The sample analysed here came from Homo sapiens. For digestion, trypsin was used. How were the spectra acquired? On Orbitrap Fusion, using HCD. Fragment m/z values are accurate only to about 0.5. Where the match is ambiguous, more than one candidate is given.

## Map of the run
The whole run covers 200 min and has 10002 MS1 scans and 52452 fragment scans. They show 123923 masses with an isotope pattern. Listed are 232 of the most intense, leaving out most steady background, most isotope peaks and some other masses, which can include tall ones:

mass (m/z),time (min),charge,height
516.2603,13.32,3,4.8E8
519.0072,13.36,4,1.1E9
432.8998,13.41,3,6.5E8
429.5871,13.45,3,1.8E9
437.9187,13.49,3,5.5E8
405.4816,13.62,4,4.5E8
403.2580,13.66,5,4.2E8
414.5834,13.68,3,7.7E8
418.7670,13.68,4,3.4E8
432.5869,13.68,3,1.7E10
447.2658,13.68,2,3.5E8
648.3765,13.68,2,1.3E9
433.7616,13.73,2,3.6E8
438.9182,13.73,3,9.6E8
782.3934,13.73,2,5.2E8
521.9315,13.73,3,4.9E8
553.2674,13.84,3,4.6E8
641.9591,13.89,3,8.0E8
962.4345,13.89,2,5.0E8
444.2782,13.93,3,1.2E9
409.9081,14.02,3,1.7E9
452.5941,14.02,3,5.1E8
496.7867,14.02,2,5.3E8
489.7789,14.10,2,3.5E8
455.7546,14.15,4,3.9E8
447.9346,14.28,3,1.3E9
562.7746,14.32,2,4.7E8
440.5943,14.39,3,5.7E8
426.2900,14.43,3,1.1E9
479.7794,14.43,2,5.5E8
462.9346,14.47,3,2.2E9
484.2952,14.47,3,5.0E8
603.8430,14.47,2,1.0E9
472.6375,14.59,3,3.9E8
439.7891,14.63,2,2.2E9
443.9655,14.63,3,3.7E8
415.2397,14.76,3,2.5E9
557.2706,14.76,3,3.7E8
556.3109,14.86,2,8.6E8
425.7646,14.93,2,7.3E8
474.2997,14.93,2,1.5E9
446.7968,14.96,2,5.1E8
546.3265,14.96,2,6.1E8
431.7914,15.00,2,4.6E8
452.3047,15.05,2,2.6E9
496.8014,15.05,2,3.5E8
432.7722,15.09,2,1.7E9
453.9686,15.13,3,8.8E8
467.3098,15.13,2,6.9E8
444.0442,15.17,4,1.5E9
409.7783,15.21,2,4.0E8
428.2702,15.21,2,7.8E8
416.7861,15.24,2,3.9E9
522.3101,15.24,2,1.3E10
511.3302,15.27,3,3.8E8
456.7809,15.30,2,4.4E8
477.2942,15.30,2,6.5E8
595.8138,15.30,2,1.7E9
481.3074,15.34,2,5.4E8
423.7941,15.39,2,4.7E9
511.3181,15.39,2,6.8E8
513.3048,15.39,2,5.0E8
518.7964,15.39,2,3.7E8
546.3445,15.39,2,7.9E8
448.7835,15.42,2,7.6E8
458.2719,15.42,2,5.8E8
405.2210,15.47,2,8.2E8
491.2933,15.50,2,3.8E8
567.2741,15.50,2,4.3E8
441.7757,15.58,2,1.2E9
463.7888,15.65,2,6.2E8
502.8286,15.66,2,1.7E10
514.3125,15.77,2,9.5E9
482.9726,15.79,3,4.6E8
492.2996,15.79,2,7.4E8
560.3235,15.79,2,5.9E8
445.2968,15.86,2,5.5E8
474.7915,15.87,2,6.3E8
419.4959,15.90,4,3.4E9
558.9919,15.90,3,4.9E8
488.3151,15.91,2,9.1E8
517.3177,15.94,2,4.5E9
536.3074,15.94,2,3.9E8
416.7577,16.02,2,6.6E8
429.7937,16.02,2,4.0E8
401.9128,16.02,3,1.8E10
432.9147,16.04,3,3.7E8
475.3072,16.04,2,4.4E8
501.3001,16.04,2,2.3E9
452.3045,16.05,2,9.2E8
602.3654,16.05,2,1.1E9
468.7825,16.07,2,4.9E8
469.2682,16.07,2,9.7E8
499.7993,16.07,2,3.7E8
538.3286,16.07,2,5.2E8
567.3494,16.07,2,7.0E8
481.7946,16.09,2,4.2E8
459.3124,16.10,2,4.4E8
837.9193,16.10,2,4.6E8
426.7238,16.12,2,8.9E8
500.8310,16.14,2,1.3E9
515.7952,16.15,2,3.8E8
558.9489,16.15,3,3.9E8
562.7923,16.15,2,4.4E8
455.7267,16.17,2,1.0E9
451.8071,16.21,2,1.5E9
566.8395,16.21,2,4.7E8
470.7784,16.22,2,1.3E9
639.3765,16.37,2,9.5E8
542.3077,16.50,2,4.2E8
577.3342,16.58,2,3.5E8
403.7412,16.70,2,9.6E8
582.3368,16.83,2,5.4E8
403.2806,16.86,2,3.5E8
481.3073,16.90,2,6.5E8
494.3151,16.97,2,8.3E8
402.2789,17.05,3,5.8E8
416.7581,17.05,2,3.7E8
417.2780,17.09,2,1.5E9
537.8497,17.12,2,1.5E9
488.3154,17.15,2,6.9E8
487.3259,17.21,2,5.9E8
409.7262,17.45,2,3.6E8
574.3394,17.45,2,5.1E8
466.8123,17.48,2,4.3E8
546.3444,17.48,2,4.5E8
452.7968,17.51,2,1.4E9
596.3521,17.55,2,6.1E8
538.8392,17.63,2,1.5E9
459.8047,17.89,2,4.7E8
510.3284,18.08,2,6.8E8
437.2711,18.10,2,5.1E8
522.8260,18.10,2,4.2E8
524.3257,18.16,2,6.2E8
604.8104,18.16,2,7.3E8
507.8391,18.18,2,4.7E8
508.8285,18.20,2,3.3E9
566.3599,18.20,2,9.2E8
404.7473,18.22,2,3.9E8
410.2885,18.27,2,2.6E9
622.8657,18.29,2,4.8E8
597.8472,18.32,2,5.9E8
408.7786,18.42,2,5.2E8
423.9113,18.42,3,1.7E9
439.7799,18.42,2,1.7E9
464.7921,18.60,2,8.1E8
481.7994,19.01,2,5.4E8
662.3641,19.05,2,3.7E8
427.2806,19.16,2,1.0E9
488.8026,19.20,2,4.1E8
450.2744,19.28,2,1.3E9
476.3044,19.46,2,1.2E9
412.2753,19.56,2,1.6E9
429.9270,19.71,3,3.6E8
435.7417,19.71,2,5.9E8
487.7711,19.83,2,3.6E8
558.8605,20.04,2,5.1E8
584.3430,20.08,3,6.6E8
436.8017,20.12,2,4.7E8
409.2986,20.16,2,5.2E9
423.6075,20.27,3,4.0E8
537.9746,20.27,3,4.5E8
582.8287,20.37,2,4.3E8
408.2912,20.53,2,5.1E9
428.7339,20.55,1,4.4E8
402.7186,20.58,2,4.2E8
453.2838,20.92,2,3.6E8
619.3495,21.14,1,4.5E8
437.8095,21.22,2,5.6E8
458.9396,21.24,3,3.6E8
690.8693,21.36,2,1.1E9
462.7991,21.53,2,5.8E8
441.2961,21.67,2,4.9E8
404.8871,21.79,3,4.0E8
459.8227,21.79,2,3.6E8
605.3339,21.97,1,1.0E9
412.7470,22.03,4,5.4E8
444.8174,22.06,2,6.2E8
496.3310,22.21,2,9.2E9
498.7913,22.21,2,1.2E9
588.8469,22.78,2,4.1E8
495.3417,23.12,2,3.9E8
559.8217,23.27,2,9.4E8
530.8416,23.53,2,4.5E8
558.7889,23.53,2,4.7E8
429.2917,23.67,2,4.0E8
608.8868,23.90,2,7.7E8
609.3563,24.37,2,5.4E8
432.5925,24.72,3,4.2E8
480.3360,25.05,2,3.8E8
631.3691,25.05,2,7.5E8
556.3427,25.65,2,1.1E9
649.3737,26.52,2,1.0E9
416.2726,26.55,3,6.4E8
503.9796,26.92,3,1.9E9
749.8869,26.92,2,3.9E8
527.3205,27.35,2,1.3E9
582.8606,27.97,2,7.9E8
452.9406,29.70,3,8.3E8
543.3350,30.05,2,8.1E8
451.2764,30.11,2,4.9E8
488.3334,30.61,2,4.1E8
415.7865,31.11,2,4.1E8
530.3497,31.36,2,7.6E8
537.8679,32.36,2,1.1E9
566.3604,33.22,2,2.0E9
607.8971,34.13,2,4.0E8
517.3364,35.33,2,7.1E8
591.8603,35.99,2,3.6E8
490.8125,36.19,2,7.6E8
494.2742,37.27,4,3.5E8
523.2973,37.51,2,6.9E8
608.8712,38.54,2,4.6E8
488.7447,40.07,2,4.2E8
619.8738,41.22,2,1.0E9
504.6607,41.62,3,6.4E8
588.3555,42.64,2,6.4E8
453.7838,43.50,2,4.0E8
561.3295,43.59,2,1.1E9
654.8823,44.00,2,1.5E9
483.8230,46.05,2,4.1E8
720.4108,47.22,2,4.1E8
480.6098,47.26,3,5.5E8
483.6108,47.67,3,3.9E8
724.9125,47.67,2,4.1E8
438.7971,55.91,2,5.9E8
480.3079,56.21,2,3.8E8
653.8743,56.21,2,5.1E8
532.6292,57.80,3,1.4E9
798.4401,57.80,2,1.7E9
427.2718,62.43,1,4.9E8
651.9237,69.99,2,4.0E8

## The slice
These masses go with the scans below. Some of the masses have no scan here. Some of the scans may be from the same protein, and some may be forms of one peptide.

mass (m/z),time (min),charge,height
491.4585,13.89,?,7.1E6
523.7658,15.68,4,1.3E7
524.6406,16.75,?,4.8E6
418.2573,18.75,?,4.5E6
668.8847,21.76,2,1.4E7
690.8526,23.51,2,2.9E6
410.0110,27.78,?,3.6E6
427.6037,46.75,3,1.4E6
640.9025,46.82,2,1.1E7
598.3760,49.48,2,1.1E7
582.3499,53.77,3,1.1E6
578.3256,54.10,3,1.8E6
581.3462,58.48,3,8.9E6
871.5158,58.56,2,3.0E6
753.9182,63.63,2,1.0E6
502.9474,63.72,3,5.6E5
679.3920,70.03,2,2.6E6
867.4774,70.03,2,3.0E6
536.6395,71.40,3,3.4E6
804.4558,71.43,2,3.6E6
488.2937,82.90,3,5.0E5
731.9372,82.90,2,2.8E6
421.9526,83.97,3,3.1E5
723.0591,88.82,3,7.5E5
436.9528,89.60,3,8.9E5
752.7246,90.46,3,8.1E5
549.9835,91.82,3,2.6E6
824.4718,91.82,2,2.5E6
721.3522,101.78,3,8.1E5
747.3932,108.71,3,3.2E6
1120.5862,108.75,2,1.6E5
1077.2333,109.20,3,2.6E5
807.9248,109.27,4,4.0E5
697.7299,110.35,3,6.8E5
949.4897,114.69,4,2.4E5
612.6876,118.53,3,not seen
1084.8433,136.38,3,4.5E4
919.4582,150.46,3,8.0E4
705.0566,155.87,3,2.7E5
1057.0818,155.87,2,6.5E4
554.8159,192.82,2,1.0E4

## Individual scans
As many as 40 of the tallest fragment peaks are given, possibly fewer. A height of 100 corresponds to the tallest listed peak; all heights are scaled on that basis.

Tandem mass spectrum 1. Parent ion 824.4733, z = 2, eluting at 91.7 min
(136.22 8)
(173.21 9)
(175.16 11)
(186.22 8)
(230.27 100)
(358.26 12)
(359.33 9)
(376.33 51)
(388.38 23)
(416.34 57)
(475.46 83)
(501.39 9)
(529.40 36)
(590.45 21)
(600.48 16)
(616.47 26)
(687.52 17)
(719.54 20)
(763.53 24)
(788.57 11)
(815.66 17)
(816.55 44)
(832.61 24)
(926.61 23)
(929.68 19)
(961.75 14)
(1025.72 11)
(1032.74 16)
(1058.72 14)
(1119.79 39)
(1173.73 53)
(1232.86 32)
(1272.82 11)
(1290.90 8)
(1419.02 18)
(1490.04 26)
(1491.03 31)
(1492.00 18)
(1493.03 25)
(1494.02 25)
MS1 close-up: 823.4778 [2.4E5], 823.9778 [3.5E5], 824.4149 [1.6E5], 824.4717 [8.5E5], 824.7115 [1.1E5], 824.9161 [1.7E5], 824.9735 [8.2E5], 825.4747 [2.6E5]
Sequence: (+229.16)-WLSAEIEDVK(+229.16)
Probability correct: 99%
Protein: NADH dehydrogenase [ubiquinone] 1 alpha subcomplex subunit 9, mitochondrial (NDUFA9, Q16795)
Fragment ions:
- 475.46: y2
- 416.34: b1
- 1173.73: b8
- 376.33: y1
- 816.55: b5
- 1119.79: y8
- 529.40: b2
- 1232.86: y9
- 616.47: b3
- 832.61: y5
- 388.38: a1
- 590.45: y3
- 719.54: y4
- 929.68: b6
- 687.52: b4
- 815.66: p-H2O++
- 1032.74: y7
- 1058.72: b7
- 961.75: y6
- 1272.82: b9
- 788.57: a5
- 501.39: a2

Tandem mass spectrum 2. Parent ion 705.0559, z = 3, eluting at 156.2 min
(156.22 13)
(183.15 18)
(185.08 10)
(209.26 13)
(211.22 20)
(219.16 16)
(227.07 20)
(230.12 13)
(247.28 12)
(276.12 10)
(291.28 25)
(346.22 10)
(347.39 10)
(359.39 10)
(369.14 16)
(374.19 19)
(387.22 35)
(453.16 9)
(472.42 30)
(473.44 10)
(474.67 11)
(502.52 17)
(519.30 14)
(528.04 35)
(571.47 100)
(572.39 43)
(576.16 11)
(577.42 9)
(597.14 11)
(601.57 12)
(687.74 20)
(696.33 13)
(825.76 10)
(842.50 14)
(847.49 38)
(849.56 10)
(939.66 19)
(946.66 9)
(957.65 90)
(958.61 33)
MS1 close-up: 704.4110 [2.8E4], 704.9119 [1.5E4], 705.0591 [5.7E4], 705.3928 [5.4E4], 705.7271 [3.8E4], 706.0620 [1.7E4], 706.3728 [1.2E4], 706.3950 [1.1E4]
Sequence: (+229.16)-ELVPSSDPIVFVVGAFAH
Probability correct: 99%
Protein: Ribosomal RNA small subunit methyltransferase NEP1 (EMG1, Q92979)
Fragment ions:
- 571.47: b3
- 957.65: b7
- 572.39: b3 iso1
- 847.49: y8
- 528.04: b8++
- 958.61: b7 iso1
- 472.42: b2
- 227.07: y2
- 939.66: b7-H2O
- 374.19: y3
- 502.52: y5
- 842.50: b6
- 209.26: y2-H2O
- 156.22: y1
- 601.57: y6
- 473.44: b2 iso1
- 359.39: b1
- 946.66: y9

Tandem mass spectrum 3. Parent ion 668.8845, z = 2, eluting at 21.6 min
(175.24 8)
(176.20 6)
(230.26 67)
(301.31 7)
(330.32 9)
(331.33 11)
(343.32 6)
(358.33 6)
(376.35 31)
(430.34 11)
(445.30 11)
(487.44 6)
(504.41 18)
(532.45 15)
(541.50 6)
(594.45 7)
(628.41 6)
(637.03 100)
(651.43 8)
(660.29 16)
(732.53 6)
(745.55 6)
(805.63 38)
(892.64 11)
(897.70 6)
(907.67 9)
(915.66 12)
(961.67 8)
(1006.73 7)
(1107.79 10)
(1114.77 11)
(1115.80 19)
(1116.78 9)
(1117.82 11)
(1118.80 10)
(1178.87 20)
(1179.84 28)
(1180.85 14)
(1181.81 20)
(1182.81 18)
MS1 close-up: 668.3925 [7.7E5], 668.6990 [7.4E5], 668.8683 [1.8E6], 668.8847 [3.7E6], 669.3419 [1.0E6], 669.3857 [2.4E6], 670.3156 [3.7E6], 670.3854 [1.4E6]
Sequence: (+229.16)-TNSPGFQK(+229.16)
Probability correct: 99%
Protein: RNA-binding protein 26 (RBM26, Q5T8P6)
Fragment ions:
- 805.63: y5
- 376.35: y1
- 504.41: y2 or a3
- 660.29: p-H2O++
- 532.45: b3
- 892.64: y6
- 331.33: b1
- 445.30: b2
- 961.67: b7
- 651.43: y3
- 1006.73: y7
- 487.44: y2-NH3
- 358.33: y1-H2O

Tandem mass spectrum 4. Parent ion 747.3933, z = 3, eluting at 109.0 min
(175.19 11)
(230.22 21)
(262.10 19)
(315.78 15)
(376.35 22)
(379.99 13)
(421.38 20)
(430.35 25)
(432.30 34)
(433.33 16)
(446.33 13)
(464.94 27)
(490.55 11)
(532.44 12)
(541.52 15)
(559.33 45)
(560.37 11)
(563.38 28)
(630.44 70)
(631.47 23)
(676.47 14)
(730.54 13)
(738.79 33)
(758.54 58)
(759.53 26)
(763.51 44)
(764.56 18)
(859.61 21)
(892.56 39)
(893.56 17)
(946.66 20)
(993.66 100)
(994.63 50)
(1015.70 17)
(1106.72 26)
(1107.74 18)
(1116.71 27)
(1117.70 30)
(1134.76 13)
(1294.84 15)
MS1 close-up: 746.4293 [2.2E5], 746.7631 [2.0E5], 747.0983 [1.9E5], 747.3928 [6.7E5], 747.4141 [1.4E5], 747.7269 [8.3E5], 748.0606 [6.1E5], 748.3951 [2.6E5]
Sequence: (+229.16)-ESLAQTSSTITESLMGISR
Probability correct: 99%
Protein: Vesicle transport protein SEC20 (BNIP1, Q12981)
Fragment ions:
- 993.66: y9
- 630.44: b4
- 758.54: b5
- 994.63: y9 iso1
- 559.33: b3
- 763.51: y7
- 892.56: y8
- 432.30: y4
- 563.38: y5
- 1116.71: b9-H2O
- 1106.72: y10
- 759.53: b5 iso1
- 430.35: b6++
- 631.47: b4 iso1
- 859.61: b6
- 946.66: b7
- 262.10: y2
- 1107.74: y10 iso1
- 764.56: y7 iso1
- 1015.70: b8-H2O
- 893.56: y8 iso1
- 315.78: b4++
- 1294.84: y12
- 676.47: y6
- 1134.76: b9
- 446.33: b2
- 730.54: a5 or b12-H2O++
- 379.99: b5++
- 175.19: y1
- 560.37: b3 iso1

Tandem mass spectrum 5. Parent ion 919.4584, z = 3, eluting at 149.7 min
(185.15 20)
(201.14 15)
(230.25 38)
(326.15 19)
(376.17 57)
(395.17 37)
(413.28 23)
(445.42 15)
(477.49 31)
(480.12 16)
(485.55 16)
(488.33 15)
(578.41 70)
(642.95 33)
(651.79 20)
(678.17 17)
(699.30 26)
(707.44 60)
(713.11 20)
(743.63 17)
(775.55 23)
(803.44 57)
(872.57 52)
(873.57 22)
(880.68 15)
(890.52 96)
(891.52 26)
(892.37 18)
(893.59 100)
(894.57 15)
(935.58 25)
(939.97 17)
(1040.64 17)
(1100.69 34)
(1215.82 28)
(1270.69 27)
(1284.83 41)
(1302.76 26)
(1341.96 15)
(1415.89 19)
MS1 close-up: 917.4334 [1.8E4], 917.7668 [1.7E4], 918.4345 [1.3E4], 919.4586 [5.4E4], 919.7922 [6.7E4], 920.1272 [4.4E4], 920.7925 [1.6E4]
Sequence: (+229.16)-EEEGESPLDSLAETFWETTK(+229.16)
Probability correct: 99%
Protein: Tripeptidyl-peptidase 2 (TPP2, P29144)
Fragment ions:
- 893.59: y5
- 890.52: b6
- 578.41: y3
- 707.44: y4
- 803.44: b5
- 376.17: y1
- 872.57: b6-H2O
- 1100.69: b8
- 642.95: b10-H2O++
- 477.49: y2
- 1215.82: b9
- 1270.69: y8
- 891.52: b6 iso1
- 1302.76: b10
- 775.55: a5
- 873.57: b6-H2O iso1
- 651.79: b10++
- 1415.89: b11
- 1040.64: y6
- 488.33: b2
- 894.57: y5 iso1
- 1341.96: y9

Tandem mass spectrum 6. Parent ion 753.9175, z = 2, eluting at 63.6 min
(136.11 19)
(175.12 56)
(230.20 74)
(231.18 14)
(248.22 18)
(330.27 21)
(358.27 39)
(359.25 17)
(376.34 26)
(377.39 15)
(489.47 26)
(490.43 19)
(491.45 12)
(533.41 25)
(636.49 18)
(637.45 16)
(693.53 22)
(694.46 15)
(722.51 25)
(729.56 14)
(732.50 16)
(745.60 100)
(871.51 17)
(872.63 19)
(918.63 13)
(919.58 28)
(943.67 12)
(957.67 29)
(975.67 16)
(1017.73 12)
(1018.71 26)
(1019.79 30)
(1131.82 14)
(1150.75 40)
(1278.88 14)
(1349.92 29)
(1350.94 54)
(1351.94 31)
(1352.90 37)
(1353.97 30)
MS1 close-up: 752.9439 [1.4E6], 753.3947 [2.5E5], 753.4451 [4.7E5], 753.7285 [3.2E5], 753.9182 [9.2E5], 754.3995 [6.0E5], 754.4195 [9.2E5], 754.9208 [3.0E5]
Sequence: (+229.16)-QMFGPQVLTTR
Probability correct: 99%
Protein: G protein pathway suppressor 2 (GPS2, Q13227)
Fragment ions:
- 175.12: y1
- 358.27: b1
- 489.47: b2
- 1018.71: y9
- 693.53: b4
- 330.27: a1
- 636.49: b3
- 871.51: y8
- 1131.82: y10-H2O
- 918.63: b6
- 1017.73: b7

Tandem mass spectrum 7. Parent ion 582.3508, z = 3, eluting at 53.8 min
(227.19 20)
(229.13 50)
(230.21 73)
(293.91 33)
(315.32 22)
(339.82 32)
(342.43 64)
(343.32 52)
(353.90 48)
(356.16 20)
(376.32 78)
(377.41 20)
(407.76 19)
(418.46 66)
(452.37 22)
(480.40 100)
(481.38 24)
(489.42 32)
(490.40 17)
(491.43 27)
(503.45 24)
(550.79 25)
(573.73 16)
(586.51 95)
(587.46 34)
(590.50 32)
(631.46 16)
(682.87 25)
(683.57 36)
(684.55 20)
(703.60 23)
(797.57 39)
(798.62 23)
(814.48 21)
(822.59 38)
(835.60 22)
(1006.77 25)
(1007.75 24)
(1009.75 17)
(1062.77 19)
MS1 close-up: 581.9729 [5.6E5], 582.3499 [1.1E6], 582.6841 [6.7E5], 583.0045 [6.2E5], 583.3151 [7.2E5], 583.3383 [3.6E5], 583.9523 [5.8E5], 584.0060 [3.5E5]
Sequence: (+229.16)-LHPEELGGPPLK(+229.16)
Probability correct: 99%
Protein: NGFI-A-binding protein 2 (NAB2, Q15742)
Fragment ions:
- 480.40: b2
- 586.51: y3
- 376.32: y1
- 418.46: b5++
- 342.43: y4++
- 353.90: b4++
- 797.57: y6
- 683.57: y4
- 587.46: y3 iso1
- 293.91: y3++
- 489.42: y2
- 481.38: b2 iso1
- 503.45: b7++
- 798.62: y6 iso1
- 315.32: a1
- 835.60: b5
- 452.37: a2
- 684.55: y4 iso1
- 377.41: y1 iso1
- 1062.77: b8

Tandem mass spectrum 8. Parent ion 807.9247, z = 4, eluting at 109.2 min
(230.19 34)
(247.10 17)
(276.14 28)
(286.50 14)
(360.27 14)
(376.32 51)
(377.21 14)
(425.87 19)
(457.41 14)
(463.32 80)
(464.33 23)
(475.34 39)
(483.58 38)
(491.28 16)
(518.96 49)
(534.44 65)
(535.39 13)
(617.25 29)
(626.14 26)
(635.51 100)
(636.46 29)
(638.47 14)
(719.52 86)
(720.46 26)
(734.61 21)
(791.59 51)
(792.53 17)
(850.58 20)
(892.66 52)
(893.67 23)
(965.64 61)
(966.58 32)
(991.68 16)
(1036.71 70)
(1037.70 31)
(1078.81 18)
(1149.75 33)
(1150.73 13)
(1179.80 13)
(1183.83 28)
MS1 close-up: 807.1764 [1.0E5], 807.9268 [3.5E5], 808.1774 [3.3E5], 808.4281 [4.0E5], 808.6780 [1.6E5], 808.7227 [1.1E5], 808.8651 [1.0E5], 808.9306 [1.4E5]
Sequence: (+229.16)-GTSPFMDALTANGTTNIQTSVTGVTASK(+229.16)
Probability correct: 99%
Protein: Chromodomain Y-like protein (CDYL, Q9Y232)
Fragment ions:
- 635.51: y4
- 719.52: b5
- 463.32: y2
- 1036.71: b8
- 534.44: y3
- 965.64: b7
- 892.66: y7
- 376.32: y1
- 791.59: y6
- 475.34: b3
- 1149.75: b9
- 966.58: b7 iso1
- 1037.70: b8 iso1
- 636.46: y4 iso1
- 720.46: b5 iso1
- 626.14: b10++
- 893.67: y7 iso1
- 464.33: y2 iso1
- 734.61: y5
- 850.58: b6
- 425.87: b6++
- 1078.81: y9
- 792.53: y6 iso1
- 991.68: y8
- 457.41: b3-H2O
- 360.27: a2 or b5++
- 377.21: y1 iso1
- 1150.73: b9 iso1
- 535.39: y3 iso1
- 1179.80: y10

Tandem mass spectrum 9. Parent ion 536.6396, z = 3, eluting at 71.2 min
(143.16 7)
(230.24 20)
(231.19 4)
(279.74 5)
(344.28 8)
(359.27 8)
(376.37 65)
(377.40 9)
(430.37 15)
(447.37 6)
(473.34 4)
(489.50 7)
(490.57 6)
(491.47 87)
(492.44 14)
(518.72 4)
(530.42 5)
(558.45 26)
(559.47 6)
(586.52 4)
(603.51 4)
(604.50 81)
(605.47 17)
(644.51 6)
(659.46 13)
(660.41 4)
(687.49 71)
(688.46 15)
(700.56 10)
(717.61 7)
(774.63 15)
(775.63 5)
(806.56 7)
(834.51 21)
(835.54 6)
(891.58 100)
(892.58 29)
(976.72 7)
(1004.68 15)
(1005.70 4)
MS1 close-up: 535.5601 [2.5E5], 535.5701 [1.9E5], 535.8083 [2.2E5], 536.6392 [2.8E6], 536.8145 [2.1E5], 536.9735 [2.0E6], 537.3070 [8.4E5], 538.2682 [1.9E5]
Sequence: (+229.16)-EAQEFGILDK(+229.16)
Probability correct: 99%
Protein: ATP-dependent Clp protease proteolytic subunit, mitochondrial (CLPP, Q16740)
Fragment ions:
- 891.58: b6
- 491.47: y2
- 604.50: y3
- 687.49: b4
- 376.37: y1
- 892.58: b6 iso1
- 558.45: b3
- 834.51: b5
- 605.47: y3 iso1
- 688.46: b4 iso1
- 1004.68: b7
- 774.63: y5
- 430.37: b2
- 492.44: y2 iso1
- 659.46: a4
- 700.56: y4-NH3
- 377.40: y1 iso1
- 359.27: b1
- 717.61: y4
- 835.54: b5 iso1
- 530.42: a3
- 775.63: y5 iso1
- 473.34: y2-H2O
- 1005.70: b7 iso1
- 586.52: y3-H2O

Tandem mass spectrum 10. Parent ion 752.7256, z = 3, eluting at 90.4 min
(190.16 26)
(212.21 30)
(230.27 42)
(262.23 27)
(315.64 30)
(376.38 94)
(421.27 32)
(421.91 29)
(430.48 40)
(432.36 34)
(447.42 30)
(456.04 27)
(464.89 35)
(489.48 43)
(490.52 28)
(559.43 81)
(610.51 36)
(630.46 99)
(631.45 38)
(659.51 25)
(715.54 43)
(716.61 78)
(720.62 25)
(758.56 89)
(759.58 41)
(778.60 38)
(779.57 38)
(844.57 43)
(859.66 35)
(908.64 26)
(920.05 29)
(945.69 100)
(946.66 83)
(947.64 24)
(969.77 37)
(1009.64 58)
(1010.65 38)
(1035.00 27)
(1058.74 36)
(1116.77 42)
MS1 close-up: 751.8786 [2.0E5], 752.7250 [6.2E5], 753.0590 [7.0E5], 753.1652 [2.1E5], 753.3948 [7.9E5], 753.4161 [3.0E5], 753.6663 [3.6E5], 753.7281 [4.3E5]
Against scan 4, the neutral mass is about 16.00 Da heavier. Shared peaks include that scan's b3, b4, b5, b6, y2 and y4. Shifted by that mass: that scan's y7 to 779.57, y8 to 908.64, y9 to 1009.64.
Sequence: (+229.16)-ESLAQTSSTITESLM(+15.99)GISR
Probability correct: 99%
Protein: Vesicle transport protein SEC20 (BNIP1, Q12981)
Fragment ions:
- 630.46: b4
- 758.56: b5
- 559.43: b3
- 1009.64: y9
- 759.58: b5 iso1
- 1010.65: y9 iso1
- 779.57: y7
- 631.45: b4 iso1
- 859.66: b6
- 432.36: y4
- 262.23: y2
- 908.64: y8

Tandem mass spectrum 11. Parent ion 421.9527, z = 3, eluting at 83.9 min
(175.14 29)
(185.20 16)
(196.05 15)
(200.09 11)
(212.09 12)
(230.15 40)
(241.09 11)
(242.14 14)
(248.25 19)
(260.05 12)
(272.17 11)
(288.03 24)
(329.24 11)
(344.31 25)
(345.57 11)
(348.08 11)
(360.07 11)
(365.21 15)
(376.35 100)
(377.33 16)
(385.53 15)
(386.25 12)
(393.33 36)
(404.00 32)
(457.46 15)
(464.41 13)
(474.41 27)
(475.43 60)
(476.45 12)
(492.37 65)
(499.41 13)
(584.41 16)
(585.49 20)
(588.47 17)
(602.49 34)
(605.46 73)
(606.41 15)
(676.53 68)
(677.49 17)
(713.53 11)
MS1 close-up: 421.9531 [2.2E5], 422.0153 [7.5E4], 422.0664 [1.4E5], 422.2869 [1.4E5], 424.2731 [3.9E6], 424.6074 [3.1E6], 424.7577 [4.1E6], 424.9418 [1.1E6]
Sequence: (+229.16)-YVLALVK(+229.16)
Probability correct: 98%
Protein: RNA-binding protein 26 (RBM26, Q5T8P6)
Fragment ions:
- 376.35: y1
- 605.46: b3
- 676.53: b4
- 492.37: b2
- 475.43: y2
- 393.33: b1
- 588.47: y3
- 677.49: b4 iso1
- 377.33: y1 iso1
- 365.21: a1
- 606.41: b3 iso1
- 464.41: a2
- 476.45: y2 iso1

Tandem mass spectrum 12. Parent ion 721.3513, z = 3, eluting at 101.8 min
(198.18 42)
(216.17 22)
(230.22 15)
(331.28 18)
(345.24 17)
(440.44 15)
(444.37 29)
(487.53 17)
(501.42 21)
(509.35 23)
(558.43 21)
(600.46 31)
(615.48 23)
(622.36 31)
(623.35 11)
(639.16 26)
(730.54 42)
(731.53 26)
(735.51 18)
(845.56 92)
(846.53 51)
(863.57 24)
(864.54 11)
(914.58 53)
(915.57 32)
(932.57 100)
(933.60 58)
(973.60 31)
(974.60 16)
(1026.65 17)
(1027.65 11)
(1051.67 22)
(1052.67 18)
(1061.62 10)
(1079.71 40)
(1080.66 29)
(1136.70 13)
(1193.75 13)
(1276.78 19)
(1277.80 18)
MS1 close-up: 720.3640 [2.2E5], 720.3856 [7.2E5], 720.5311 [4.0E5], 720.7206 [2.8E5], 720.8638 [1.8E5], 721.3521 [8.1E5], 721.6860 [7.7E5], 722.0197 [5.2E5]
Sequence: (+229.16)-PLC(+57.02)MNQYYQILSSC(+57.02)R
Probability correct: 99%
Protein: Carnitine O-acetyltransferase (CRAT, P43155)
Fragment ions:
- 845.56: b5
- 914.58: b13++
- 846.53: b5 iso1
- 600.46: b3
- 973.60: b6
- 622.36: y5
- 863.57: y7
- 509.35: y4
- 735.51: y6
- 487.53: b6++
- 1026.65: y8
- 974.60: b6 iso1
- 440.44: b2
- 1136.70: b7
- 864.54: y7 iso1
- 1027.65: y8 iso1
- 623.35: y5 iso1

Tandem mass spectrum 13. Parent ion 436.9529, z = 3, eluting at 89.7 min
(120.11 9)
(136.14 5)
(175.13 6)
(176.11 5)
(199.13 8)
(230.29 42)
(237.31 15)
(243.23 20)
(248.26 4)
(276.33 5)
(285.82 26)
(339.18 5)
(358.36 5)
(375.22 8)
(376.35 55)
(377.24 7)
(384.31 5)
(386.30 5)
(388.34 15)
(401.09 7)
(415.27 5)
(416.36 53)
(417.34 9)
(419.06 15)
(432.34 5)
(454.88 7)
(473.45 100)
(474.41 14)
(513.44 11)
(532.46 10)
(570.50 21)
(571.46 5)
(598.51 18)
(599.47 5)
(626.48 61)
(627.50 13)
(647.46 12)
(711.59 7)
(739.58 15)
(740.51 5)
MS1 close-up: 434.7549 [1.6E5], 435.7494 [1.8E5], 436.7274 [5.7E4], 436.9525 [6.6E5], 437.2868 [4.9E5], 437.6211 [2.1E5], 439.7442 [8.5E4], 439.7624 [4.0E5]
Sequence: (+229.16)-WPLLPPK(+229.16)
Probability correct: 99%
Protein: ATP-dependent RNA helicase SUPV3L1, mitochondrial (SUPV3L1, Q8IYB8)
Fragment ions:
- 473.45: y2
- 626.48: b3
- 376.35: y1
- 416.36: b1
- 285.82: y3++
- 570.50: y3
- 598.51: a3
- 237.31: y2++
- 388.34: a1
- 739.58: b4
- 419.06: b5++
- 474.41: y2 iso1
- 627.50: b3 iso1
- 513.44: b2
- 417.34: b1 iso1
- 377.24: y1 iso1
- 571.46: y3 iso1
- 740.51: b4 iso1
- 358.36: y1-H2O

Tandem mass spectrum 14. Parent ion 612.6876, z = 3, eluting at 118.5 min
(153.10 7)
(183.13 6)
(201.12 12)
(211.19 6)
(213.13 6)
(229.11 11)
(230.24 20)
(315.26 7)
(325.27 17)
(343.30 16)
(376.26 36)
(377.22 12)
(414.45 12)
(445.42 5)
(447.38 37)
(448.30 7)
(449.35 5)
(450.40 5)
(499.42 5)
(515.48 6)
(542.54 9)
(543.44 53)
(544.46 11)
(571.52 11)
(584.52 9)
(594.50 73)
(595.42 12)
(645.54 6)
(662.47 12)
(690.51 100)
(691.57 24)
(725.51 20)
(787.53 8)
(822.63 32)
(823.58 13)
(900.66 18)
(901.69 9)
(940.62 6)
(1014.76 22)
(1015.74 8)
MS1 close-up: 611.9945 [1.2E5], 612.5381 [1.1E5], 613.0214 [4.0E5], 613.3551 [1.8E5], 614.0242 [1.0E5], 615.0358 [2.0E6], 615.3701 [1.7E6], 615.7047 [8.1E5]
Sequence: (+229.16)-IAEFPLNPMFAK(+229.16)
Probability correct: 99%
Protein: Probable ATP-dependent RNA helicase DHX35 (DHX35, Q9H5Z1)
Fragment ions:
- 690.51: b4
- 594.50: y3
- 543.44: b3
- 447.38: y2
- 376.26: y1
- 822.63: y5
- 691.57: b4 iso1
- 1014.76: b7
- 725.51: y4
- 900.66: b6
- 343.30: b1
- 823.58: y5 iso1
- 662.47: a4
- 595.42: y3 iso1
- 377.22: y1 iso1
- 414.45: b2
- 544.46: b3 iso1
- 901.69: b6 iso1
- 1015.74: b7 iso1
- 787.53: b5
- 448.30: y2 iso1
- 315.26: a1
- 515.48: a3

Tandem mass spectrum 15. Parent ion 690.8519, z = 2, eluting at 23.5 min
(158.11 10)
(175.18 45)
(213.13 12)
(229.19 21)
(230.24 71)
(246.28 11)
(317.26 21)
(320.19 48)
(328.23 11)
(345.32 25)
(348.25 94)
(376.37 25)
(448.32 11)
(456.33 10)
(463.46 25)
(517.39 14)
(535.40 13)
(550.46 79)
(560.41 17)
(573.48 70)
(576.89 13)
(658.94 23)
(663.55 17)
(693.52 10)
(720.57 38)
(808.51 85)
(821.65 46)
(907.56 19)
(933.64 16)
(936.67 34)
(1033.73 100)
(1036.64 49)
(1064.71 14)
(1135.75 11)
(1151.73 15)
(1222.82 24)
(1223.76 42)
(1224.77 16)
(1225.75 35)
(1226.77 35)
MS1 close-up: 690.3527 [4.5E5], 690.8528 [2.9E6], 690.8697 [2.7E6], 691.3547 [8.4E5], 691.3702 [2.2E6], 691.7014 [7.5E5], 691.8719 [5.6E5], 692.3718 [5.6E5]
Sequence: (+229.16)-SMSSADVEVAR
Probability correct: 99%
Protein: Isoform 5 of BAR/IMD domain-containing adapter protein 2 (BAIAP2, Q9UQB8-5)
Fragment ions:
- 808.51: b6
- 573.48: y5
- 1036.64: b8
- 175.18: y1
- 345.32: y3
- 229.19: y2-NH3
- 317.26: b1
- 907.56: b7
- 933.64: y9
- 1064.71: y10
- 517.39: b3-H2O
- 535.40: b3
- 328.23: y3-NH3
- 448.32: b2
- 1135.75: b9
- 246.28: y2
- 693.52: b5
- 158.11: y1-NH3
- 456.33: y4-H2O

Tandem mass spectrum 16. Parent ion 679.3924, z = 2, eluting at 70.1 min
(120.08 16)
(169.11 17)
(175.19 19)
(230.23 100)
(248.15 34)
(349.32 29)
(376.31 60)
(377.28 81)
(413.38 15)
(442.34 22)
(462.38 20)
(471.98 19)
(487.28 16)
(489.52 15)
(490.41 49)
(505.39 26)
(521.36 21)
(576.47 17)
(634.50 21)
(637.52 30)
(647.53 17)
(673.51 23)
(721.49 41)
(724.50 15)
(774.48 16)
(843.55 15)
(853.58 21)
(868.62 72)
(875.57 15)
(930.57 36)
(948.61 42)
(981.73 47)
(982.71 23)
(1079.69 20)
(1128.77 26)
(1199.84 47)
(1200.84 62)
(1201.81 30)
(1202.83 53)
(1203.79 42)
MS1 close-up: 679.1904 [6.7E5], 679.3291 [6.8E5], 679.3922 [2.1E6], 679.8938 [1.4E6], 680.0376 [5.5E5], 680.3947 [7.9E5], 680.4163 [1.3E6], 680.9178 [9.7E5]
Sequence: (+229.16)-FIFSEEK(+229.16)
Probability correct: 99%
Protein: Nucleolar transcription factor 1 (UBTF, P17480)
Fragment ions:
- 377.28: b1
- 868.62: y5
- 376.31: y1
- 490.41: b2
- 981.73: y6
- 721.49: y4
- 637.52: b3
- 349.32: a1
- 505.39: y2
- 634.50: y3
- 853.58: b5
- 462.38: a2
- 120.08: imm(F)
- 724.50: b4

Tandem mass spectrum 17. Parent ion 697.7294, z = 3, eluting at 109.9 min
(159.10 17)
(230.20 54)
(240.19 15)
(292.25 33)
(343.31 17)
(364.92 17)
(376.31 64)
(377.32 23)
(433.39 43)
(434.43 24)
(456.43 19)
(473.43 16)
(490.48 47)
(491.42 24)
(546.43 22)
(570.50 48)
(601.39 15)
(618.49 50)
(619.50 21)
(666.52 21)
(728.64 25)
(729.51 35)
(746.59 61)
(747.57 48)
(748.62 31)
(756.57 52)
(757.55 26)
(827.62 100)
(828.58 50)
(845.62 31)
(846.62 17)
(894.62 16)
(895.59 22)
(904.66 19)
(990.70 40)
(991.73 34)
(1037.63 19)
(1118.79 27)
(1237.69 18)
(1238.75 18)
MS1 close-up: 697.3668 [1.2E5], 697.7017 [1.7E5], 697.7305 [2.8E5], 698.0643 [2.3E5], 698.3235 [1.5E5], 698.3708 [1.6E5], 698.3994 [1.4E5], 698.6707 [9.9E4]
Sequence: (+229.16)-LLNWAYQQVQQNK(+229.16)
Probability correct: 99%
Protein: STEAP1 protein (STEAP1, Q9UHE8) (or a close relative)
Fragment ions:
- 827.62: b5
- 376.31: y1
- 746.59: y4
- 756.57: b4
- 618.49: y3
- 828.58: b5 iso1
- 570.50: b3
- 490.48: y2
- 990.70: b6
- 729.51: y4-NH3
- 845.62: y5
- 1118.79: b7
- 757.55: b4 iso1
- 377.32: y1 iso1
- 619.50: y3 iso1
- 456.43: b2
- 159.10: imm(W)
- 846.62: y5 iso1
- 343.31: b1
- 473.43: y2-NH3
- 601.39: y3-NH3

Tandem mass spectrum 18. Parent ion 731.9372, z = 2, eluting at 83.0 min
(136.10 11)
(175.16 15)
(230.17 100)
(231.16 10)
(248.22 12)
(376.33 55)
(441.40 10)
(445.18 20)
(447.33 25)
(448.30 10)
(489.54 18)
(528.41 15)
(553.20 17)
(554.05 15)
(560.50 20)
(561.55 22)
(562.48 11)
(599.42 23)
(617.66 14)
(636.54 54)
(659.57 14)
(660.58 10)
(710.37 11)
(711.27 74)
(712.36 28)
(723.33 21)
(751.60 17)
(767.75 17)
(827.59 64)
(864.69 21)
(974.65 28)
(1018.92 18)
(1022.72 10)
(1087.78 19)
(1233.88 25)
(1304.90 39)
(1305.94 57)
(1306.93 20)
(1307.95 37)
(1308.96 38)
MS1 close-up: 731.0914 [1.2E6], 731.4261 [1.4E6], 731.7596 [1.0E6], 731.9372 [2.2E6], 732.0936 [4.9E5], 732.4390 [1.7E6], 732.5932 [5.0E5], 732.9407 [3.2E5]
Sequence: (+229.16)-PNSALDFLK(+229.16)
Probability correct: 99%
Protein: c-Myc-binding protein (MYCBP, Q99417)
Fragment ions:
- 827.59: b6
- 376.33: y1
- 636.54: y3
- 974.65: b7
- 599.42: b4
- 864.69: y5
- 723.33: p-H2O++
- 1087.78: b8
- 489.54: y2
- 751.60: y4
- 528.41: b3
- 441.40: b2
- 1022.72: y7

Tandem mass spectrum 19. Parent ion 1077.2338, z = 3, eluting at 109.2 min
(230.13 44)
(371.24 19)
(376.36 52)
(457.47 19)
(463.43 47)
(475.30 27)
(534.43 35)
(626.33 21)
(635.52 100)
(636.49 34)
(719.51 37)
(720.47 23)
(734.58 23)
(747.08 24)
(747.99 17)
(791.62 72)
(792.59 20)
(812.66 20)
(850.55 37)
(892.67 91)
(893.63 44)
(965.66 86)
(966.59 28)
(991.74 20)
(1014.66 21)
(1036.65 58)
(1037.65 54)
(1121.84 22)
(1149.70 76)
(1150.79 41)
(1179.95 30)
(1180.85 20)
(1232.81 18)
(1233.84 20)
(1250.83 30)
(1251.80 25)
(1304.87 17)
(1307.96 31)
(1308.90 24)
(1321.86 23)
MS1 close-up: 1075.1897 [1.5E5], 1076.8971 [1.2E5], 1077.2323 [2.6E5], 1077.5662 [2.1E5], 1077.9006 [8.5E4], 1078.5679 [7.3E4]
Sequence: (+229.16)-GTSPFMDALTANGTTNIQTSVTGVTASK(+229.16) isolated at M+1
Probability correct: 98%
Protein: Chromodomain Y-like protein (CDYL, Q9Y232)
Fragment ions:
- 635.52: y4
- 892.67: y7
- 965.66: b7
- 1149.70: b9
- 791.62: y6
- 1036.65: b8
- 376.36: y1
- 463.43: y2
- 893.63: y7 iso1
- 1150.79: b9 iso1
- 719.51: b5
- 850.55: b6
- 534.43: y3
- 636.49: y4 iso1
- 1307.96: y11
- 1250.83: b10
- 1179.95: y10
- 966.59: b7 iso1
- 475.30: b3
- 1251.80: b10 iso1
- 1308.90: y11 iso1
- 747.08: b13++
- 1321.86: b11
- 734.58: y5
- 720.47: b5 iso1
- 792.59: y6 iso1
- 991.74: y8
- 1180.85: y10 iso1
- 457.47: b3-H2O
- 1232.81: b10-H2O

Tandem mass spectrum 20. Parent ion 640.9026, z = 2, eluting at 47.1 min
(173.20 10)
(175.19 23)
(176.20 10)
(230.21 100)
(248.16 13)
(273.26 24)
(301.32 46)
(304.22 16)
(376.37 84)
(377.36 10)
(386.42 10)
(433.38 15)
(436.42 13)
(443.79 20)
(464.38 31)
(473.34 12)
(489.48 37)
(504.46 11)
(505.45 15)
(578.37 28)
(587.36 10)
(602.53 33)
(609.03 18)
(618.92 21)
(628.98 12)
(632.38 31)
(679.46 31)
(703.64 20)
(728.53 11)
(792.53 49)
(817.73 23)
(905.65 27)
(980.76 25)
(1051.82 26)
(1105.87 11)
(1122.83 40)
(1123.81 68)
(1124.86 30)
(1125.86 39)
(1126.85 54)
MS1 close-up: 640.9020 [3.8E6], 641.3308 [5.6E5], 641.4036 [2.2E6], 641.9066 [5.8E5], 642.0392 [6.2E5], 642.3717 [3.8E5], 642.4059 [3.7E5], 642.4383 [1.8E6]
Sequence: (+229.16)-AYNTLIK(+229.16)
Probability correct: 99%
Protein: Carnitine O-acetyltransferase (CRAT, P43155)
Fragment ions:
- 376.37: y1
- 792.53: b5
- 301.32: b1
- 489.48: y2
- 602.53: y3
- 679.46: b4
- 632.38: p-H2O++
- 464.38: b2
- 578.37: b3
- 905.65: b6
- 980.76: y6
- 273.26: a1
- 817.73: y5
- 703.64: y4
- 436.42: a2
- 377.36: y1 iso1

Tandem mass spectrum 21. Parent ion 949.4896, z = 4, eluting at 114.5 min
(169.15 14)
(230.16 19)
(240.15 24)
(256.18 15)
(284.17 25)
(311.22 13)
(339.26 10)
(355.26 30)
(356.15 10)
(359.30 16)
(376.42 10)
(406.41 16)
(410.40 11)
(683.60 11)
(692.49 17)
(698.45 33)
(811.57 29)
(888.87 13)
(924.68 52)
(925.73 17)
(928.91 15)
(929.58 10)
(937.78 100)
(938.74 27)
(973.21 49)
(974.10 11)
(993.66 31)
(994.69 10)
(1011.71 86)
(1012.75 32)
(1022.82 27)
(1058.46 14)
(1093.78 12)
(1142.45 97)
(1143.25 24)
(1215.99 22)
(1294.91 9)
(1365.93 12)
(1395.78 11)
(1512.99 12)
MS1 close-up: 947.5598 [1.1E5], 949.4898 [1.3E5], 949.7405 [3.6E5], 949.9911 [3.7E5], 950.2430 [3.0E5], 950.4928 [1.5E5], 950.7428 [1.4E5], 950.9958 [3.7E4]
Sequence: (+229.16)-EPGANLLSPWAFPAAVAPPAGRPETTC(+57.02)DVC(+57.02)GK(+229.16)
Probability correct: 99%
Protein: Zinc finger protein 316 (ZNF316, A6NFI3)
Fragment ions:
- 937.78: y15++
- 1142.45: y20++
- 1011.71: b8
- 924.68: b7
- 973.21: y16++
- 698.45: b5
- 1012.75: b8 iso1
- 993.66: b8-H2O
- 811.57: b6
- 1022.82: y17++
- 1215.99: y21++
- 925.73: b7 iso1
- 692.49: y4
- 406.41: b6++
- 359.30: b1
- 928.91: y24+++
- 1058.46: y18++ or b19++
- 1093.78: y19++
- 1512.99: b12
- 1365.93: b11
- 683.60: b11++
- 1395.78: y10
- 994.69: b8-H2O iso1
- 376.42: y1
- 1294.91: b10

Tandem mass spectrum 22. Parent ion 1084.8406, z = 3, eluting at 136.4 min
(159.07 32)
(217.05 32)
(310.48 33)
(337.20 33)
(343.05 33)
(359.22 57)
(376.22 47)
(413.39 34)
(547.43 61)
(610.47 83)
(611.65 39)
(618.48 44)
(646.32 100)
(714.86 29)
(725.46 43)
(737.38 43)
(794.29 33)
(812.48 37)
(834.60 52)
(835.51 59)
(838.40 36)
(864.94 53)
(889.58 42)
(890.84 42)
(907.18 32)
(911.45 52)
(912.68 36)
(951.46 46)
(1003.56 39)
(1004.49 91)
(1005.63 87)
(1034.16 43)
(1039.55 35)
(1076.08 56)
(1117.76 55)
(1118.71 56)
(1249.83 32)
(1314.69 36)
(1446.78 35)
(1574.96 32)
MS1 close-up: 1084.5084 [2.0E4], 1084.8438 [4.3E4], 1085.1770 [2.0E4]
Sequence: (+229.16)-ADMVNEDLLSDGTSENESGFWDSFK(+229.16) isolated at M+1
Probability correct: 85%
Protein: UDP-glucose:glycoprotein glucosyltransferase 1 (UGGT1, Q9NYU2)
Fragment ions:
- 646.32: b4
- 1004.49: b7
- 610.47: y3
- 547.43: b3
- 1117.76: b8
- 911.45: y5
- 376.22: y1
- 725.46: y4
- 889.58: b6
- 611.65: y3 iso1
- 159.07: imm(W)
- 1574.96: y11

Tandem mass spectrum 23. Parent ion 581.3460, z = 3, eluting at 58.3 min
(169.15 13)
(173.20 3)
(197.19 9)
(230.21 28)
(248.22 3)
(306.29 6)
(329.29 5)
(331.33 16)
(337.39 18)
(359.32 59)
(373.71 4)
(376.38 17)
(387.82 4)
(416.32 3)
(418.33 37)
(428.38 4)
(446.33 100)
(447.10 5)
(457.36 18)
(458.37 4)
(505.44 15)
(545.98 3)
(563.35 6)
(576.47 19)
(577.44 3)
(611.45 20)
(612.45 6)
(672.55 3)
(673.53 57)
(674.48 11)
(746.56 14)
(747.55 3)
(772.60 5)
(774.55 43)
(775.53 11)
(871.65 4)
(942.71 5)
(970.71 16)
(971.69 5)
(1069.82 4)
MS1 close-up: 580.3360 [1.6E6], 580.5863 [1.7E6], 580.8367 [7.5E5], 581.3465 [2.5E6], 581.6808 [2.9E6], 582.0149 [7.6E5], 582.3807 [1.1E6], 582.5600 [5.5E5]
Sequence: (+229.16)-VQPGYPVVPAEK(+229.16)
Probability correct: 99%
Protein: A-kinase anchor protein 1, mitochondrial (AKAP1, Q92667)
Fragment ions:
- 359.32: y1-NH3
- 673.53: y4
- 774.55: b5
- 611.45: b4
- 576.47: y3
- 457.36: b2
- 337.39: y4++
- 376.38: y1
- 970.71: b7
- 505.44: y2
- 746.56: a5
- 674.48: y4 iso1
- 775.53: b5 iso1
- 306.29: b4++
- 612.45: b4 iso1
- 772.60: y5
- 329.29: b1
- 971.69: b7 iso1
- 1069.82: b8
- 387.82: b5++
- 458.37: b2 iso1
- 577.44: y3 iso1

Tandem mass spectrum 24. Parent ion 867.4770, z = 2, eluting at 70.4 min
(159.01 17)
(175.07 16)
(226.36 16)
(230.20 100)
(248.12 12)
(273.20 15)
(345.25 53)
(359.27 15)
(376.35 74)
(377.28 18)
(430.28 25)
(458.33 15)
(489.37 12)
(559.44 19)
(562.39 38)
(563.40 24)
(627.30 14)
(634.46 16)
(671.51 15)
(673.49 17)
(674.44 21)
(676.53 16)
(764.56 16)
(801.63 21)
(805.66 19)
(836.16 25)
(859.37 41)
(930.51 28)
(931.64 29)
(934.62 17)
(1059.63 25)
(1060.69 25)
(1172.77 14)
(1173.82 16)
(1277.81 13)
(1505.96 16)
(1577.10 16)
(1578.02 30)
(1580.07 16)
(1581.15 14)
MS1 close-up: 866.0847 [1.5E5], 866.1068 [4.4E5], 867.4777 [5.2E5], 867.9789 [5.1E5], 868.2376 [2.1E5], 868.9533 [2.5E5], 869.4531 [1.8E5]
Sequence: (+229.16)-DITNQEELWK(+229.16)
Probability correct: 50%
Competing matches: (+229.16)-DITNQEEIWK(+229.16), 50%
Protein: STEAP1 protein (STEAP1, Q9UHE8) (or a close relative)
Fragment ions (top candidate):
- 376.35: y1
- 345.25: b1
- 859.37: p-NH3++
- 562.39: y2
- 930.51: b6
- 430.28: a2
- 1059.63: b7
- 801.63: b5
- 559.44: b3
- 377.28: y1 iso1
- 673.49: b4
- 458.33: b2
- 359.27: y1-NH3
- 1172.77: b8

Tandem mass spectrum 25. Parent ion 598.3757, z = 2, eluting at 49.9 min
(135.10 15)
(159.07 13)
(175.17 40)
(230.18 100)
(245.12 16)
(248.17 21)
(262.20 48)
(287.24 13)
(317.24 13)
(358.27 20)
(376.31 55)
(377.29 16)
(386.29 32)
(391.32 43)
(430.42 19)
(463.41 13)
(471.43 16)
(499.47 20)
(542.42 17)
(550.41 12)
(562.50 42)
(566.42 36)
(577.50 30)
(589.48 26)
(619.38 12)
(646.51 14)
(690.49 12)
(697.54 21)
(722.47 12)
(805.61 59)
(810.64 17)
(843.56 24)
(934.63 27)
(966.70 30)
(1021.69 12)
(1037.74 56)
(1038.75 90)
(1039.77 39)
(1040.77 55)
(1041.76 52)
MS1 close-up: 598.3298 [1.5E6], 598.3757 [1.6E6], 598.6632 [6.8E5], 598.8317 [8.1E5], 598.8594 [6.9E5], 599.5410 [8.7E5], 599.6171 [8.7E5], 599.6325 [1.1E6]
Sequence: (+229.16)-GVLFSSK(+229.16)
Probability correct: 99%
Protein: A-kinase anchor protein 1, mitochondrial (AKAP1, Q92667)
Fragment ions:
- 376.31: y1
- 386.29: b2
- 589.48: p-H2O++
- 697.54: y4
- 358.27: a2 or y1-H2O
- 499.47: b3
- 810.64: y5
- 471.43: a3
- 377.29: y1 iso1
- 646.51: b4
- 287.24: b1
- 463.41: y2
- 550.41: y3

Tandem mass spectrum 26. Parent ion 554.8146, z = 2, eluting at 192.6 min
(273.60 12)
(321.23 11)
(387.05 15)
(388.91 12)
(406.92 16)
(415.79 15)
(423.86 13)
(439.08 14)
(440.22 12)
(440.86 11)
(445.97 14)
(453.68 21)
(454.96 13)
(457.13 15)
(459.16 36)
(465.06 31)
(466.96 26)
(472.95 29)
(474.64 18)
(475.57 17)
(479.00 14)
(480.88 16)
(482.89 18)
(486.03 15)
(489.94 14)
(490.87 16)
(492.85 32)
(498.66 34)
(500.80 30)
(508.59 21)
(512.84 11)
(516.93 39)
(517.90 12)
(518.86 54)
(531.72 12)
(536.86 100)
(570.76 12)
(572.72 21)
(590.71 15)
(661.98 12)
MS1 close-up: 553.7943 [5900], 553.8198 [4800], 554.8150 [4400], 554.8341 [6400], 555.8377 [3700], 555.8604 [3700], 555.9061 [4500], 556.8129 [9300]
Sequence: unassigned

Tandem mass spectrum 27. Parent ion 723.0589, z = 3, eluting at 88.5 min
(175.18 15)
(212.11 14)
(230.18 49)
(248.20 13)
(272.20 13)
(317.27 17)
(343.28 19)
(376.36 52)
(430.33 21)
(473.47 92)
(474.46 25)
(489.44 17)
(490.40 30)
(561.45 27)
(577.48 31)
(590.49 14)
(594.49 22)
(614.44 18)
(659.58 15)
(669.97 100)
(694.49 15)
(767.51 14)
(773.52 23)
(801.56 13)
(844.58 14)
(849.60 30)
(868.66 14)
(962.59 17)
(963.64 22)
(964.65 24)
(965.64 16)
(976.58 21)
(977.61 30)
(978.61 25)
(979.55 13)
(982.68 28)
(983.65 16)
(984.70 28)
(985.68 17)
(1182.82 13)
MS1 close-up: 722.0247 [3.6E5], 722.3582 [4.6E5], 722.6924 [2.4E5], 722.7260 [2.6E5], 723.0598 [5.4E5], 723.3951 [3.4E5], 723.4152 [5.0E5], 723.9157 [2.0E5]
Sequence: (+229.16)-ISM(+15.99)AM(+15.99)QEGAASLSRPK(+229.16)
Probability correct: 90%
Protein: Rho GTPase-activating protein 32 (ARHGAP32, A7KAX9)
Fragment ions:
- 669.97: b11++
- 473.47: y2
- 376.36: y1
- 577.48: b3
- 474.46: y2 iso1
- 430.33: b2
- 343.28: b1
- 767.51: a5

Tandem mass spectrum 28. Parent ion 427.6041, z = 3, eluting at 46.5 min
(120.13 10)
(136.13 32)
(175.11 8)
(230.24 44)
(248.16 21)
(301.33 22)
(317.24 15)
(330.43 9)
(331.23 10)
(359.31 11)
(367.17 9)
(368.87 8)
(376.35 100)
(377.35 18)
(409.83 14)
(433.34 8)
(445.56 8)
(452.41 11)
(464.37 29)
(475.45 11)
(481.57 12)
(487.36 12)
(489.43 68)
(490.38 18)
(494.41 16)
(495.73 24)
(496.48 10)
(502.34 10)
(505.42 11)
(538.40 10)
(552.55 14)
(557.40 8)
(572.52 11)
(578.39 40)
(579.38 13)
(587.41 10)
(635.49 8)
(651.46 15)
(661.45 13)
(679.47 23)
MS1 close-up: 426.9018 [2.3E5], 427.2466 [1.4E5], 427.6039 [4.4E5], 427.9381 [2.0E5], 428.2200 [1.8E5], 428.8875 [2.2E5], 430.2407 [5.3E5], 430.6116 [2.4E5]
The same neutral mass as scan 20, at another charge. The peaks in common include scan 20's b1, b2, b3, b4, y1 and y2.
Sequence: (+229.16)-AYNTLIK(+229.16)
Probability correct: 90%
Competing matches: (+229.16)-ANYTILK(+229.16), 10%
Protein: Carnitine O-acetyltransferase (CRAT, P43155)
Fragment ions (top candidate):
- 376.35: y1
- 489.43: y2
- 578.39: b3
- 136.13: imm(Y)
- 464.37: b2
- 679.47: b4
- 301.33: b1
- 377.35: y1 iso1
- 490.38: y2 iso1
- 579.38: b3 iso1
- 661.45: b4-H2O
- 359.31: y1-NH3
- 331.23: b4-H2O++

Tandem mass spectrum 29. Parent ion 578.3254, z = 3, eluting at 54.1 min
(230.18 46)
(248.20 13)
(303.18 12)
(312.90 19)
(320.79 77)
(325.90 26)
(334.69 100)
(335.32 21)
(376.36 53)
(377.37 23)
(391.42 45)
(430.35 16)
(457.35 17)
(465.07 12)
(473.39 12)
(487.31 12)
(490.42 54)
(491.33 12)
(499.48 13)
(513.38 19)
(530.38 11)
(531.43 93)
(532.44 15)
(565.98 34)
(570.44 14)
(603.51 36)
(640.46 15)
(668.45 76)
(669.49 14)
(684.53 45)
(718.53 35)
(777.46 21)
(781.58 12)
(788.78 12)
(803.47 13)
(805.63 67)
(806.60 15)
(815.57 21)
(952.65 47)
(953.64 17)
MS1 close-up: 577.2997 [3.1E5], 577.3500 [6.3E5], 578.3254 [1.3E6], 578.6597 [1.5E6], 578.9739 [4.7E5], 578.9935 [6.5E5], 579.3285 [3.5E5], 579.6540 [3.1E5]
Sequence: (+229.16)-EATHLFSDLNK(+229.16)
Probability correct: 99%
Protein: DNA topoisomerase 2-binding protein 1 (TOPBP1, Q92547)
Fragment ions:
- 334.69: b4++
- 531.43: b3
- 668.45: b4
- 805.63: y5
- 490.42: y2
- 376.36: y1
- 952.65: y6
- 391.42: b5++
- 603.51: y3
- 718.53: y4
- 565.98: b8++
- 513.38: b3-H2O
- 953.64: y6 iso1
- 430.35: b2
- 806.60: y5 iso1
- 532.44: b3 iso1
- 640.46: a4
- 669.49: b4 iso1
- 499.48: b7-H2O++
- 465.07: b6++
- 473.39: y2-NH3
- 491.33: y2 iso1
- 781.58: b5

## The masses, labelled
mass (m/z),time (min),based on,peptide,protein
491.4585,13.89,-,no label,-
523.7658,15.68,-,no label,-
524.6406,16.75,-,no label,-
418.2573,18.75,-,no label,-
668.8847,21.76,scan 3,(+229.16)-TNSPGFQK(+229.16),RBM26
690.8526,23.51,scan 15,(+229.16)-SMSSADVEVAR,BAIAP2
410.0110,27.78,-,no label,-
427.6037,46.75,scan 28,(+229.16)-AYNTLIK(+229.16),CRAT
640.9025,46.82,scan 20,(+229.16)-AYNTLIK(+229.16),CRAT
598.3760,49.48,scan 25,(+229.16)-GVLFSSK(+229.16),AKAP1
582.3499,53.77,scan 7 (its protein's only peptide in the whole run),(+229.16)-LHPEELGGPPLK(+229.16),NAB2 (rests on one peptide)
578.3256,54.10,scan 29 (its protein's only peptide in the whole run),(+229.16)-EATHLFSDLNK(+229.16),TOPBP1 (rests on one peptide)
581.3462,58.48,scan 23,(+229.16)-VQPGYPVVPAEK(+229.16),AKAP1
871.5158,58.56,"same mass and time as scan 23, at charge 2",(+229.16)-VQPGYPVVPAEK(+229.16),AKAP1
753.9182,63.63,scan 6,(+229.16)-QMFGPQVLTTR,GPS2
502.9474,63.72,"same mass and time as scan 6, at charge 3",(+229.16)-QMFGPQVLTTR,GPS2
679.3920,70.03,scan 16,(+229.16)-FIFSEEK(+229.16),UBTF
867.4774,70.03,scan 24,(+229.16)-DITNQEELWK(+229.16) (I or L uncertain),STEAP1 (or a close relative)
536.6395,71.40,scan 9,(+229.16)-EAQEFGILDK(+229.16),CLPP
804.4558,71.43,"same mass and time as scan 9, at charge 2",(+229.16)-EAQEFGILDK(+229.16),CLPP
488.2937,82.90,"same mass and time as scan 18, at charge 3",(+229.16)-PNSALDFLK(+229.16),MYCBP
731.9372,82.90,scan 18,(+229.16)-PNSALDFLK(+229.16),MYCBP
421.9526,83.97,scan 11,(+229.16)-YVLALVK(+229.16),RBM26
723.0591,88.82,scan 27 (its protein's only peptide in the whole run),(+229.16)-ISM(+15.99)AM(+15.99)QEGAASLSRPK(+229.16),ARHGAP32 (rests on one peptide)
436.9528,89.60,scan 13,(+229.16)-WPLLPPK(+229.16),SUPV3L1
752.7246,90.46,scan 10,(+229.16)-ESLAQTSSTITESLM(+15.99)GISR,BNIP1
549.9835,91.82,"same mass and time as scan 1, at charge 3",(+229.16)-WLSAEIEDVK(+229.16),NDUFA9
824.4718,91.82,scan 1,(+229.16)-WLSAEIEDVK(+229.16),NDUFA9
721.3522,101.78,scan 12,(+229.16)-PLC(+57.02)MNQYYQILSSC(+57.02)R,CRAT
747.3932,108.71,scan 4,(+229.16)-ESLAQTSSTITESLMGISR,BNIP1
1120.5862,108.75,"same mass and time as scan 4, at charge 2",(+229.16)-ESLAQTSSTITESLMGISR,BNIP1
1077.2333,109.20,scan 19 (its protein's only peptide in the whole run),(+229.16)-GTSPFMDALTANGTTNIQTSVTGVTASK(+229.16) isolated at M+1,CDYL (rests on one peptide)
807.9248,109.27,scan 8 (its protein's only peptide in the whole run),(+229.16)-GTSPFMDALTANGTTNIQTSVTGVTASK(+229.16),CDYL (rests on one peptide)
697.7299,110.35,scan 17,(+229.16)-LLNWAYQQVQQNK(+229.16),STEAP1 (or a close relative)
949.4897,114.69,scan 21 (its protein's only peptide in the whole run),(+229.16)-EPGANLLSPWAFPAAVAPPAGRPETTC(+57.02)DVC(+57.02)GK(+229.16),ZNF316 (rests on one peptide)
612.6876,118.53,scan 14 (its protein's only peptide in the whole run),(+229.16)-IAEFPLNPMFAK(+229.16),DHX35 (rests on one peptide)
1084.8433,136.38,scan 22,(+229.16)-ADMVNEDLLSDGTSENESGFWDSFK(+229.16) isolated at M+1,UGGT1
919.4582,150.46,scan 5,(+229.16)-EEEGESPLDSLAETFWETTK(+229.16),TPP2
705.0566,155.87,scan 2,(+229.16)-ELVPSSDPIVFVVGAFAH,EMG1
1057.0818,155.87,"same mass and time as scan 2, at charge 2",(+229.16)-ELVPSSDPIVFVVGAFAH,EMG1
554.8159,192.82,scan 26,no label,-

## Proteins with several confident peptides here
- Scans 3 and 11: 2 peptides of RNA-binding protein 26 (RBM26, Q5T8P6). These scans cover residues 35-41 and 516-523 of its 1007 residues.
- Scans 12, 20 and 28: 2 peptides of Carnitine O-acetyltransferase (CRAT, P43155). These scans cover residues 167-181 and 262-268 of its 626 residues.
- Scans 17 and 24: 2 peptides of STEAP1 protein (STEAP1, Q9UHE8). These scans cover residues 6-15 and 192-204 of its 339 residues. Each could also come from a close relative.
- Scans 23 and 25: 2 peptides of A-kinase anchor protein 1, mitochondrial (AKAP1, Q92667). These scans cover residues 154-160 and 178-189 of its 903 residues.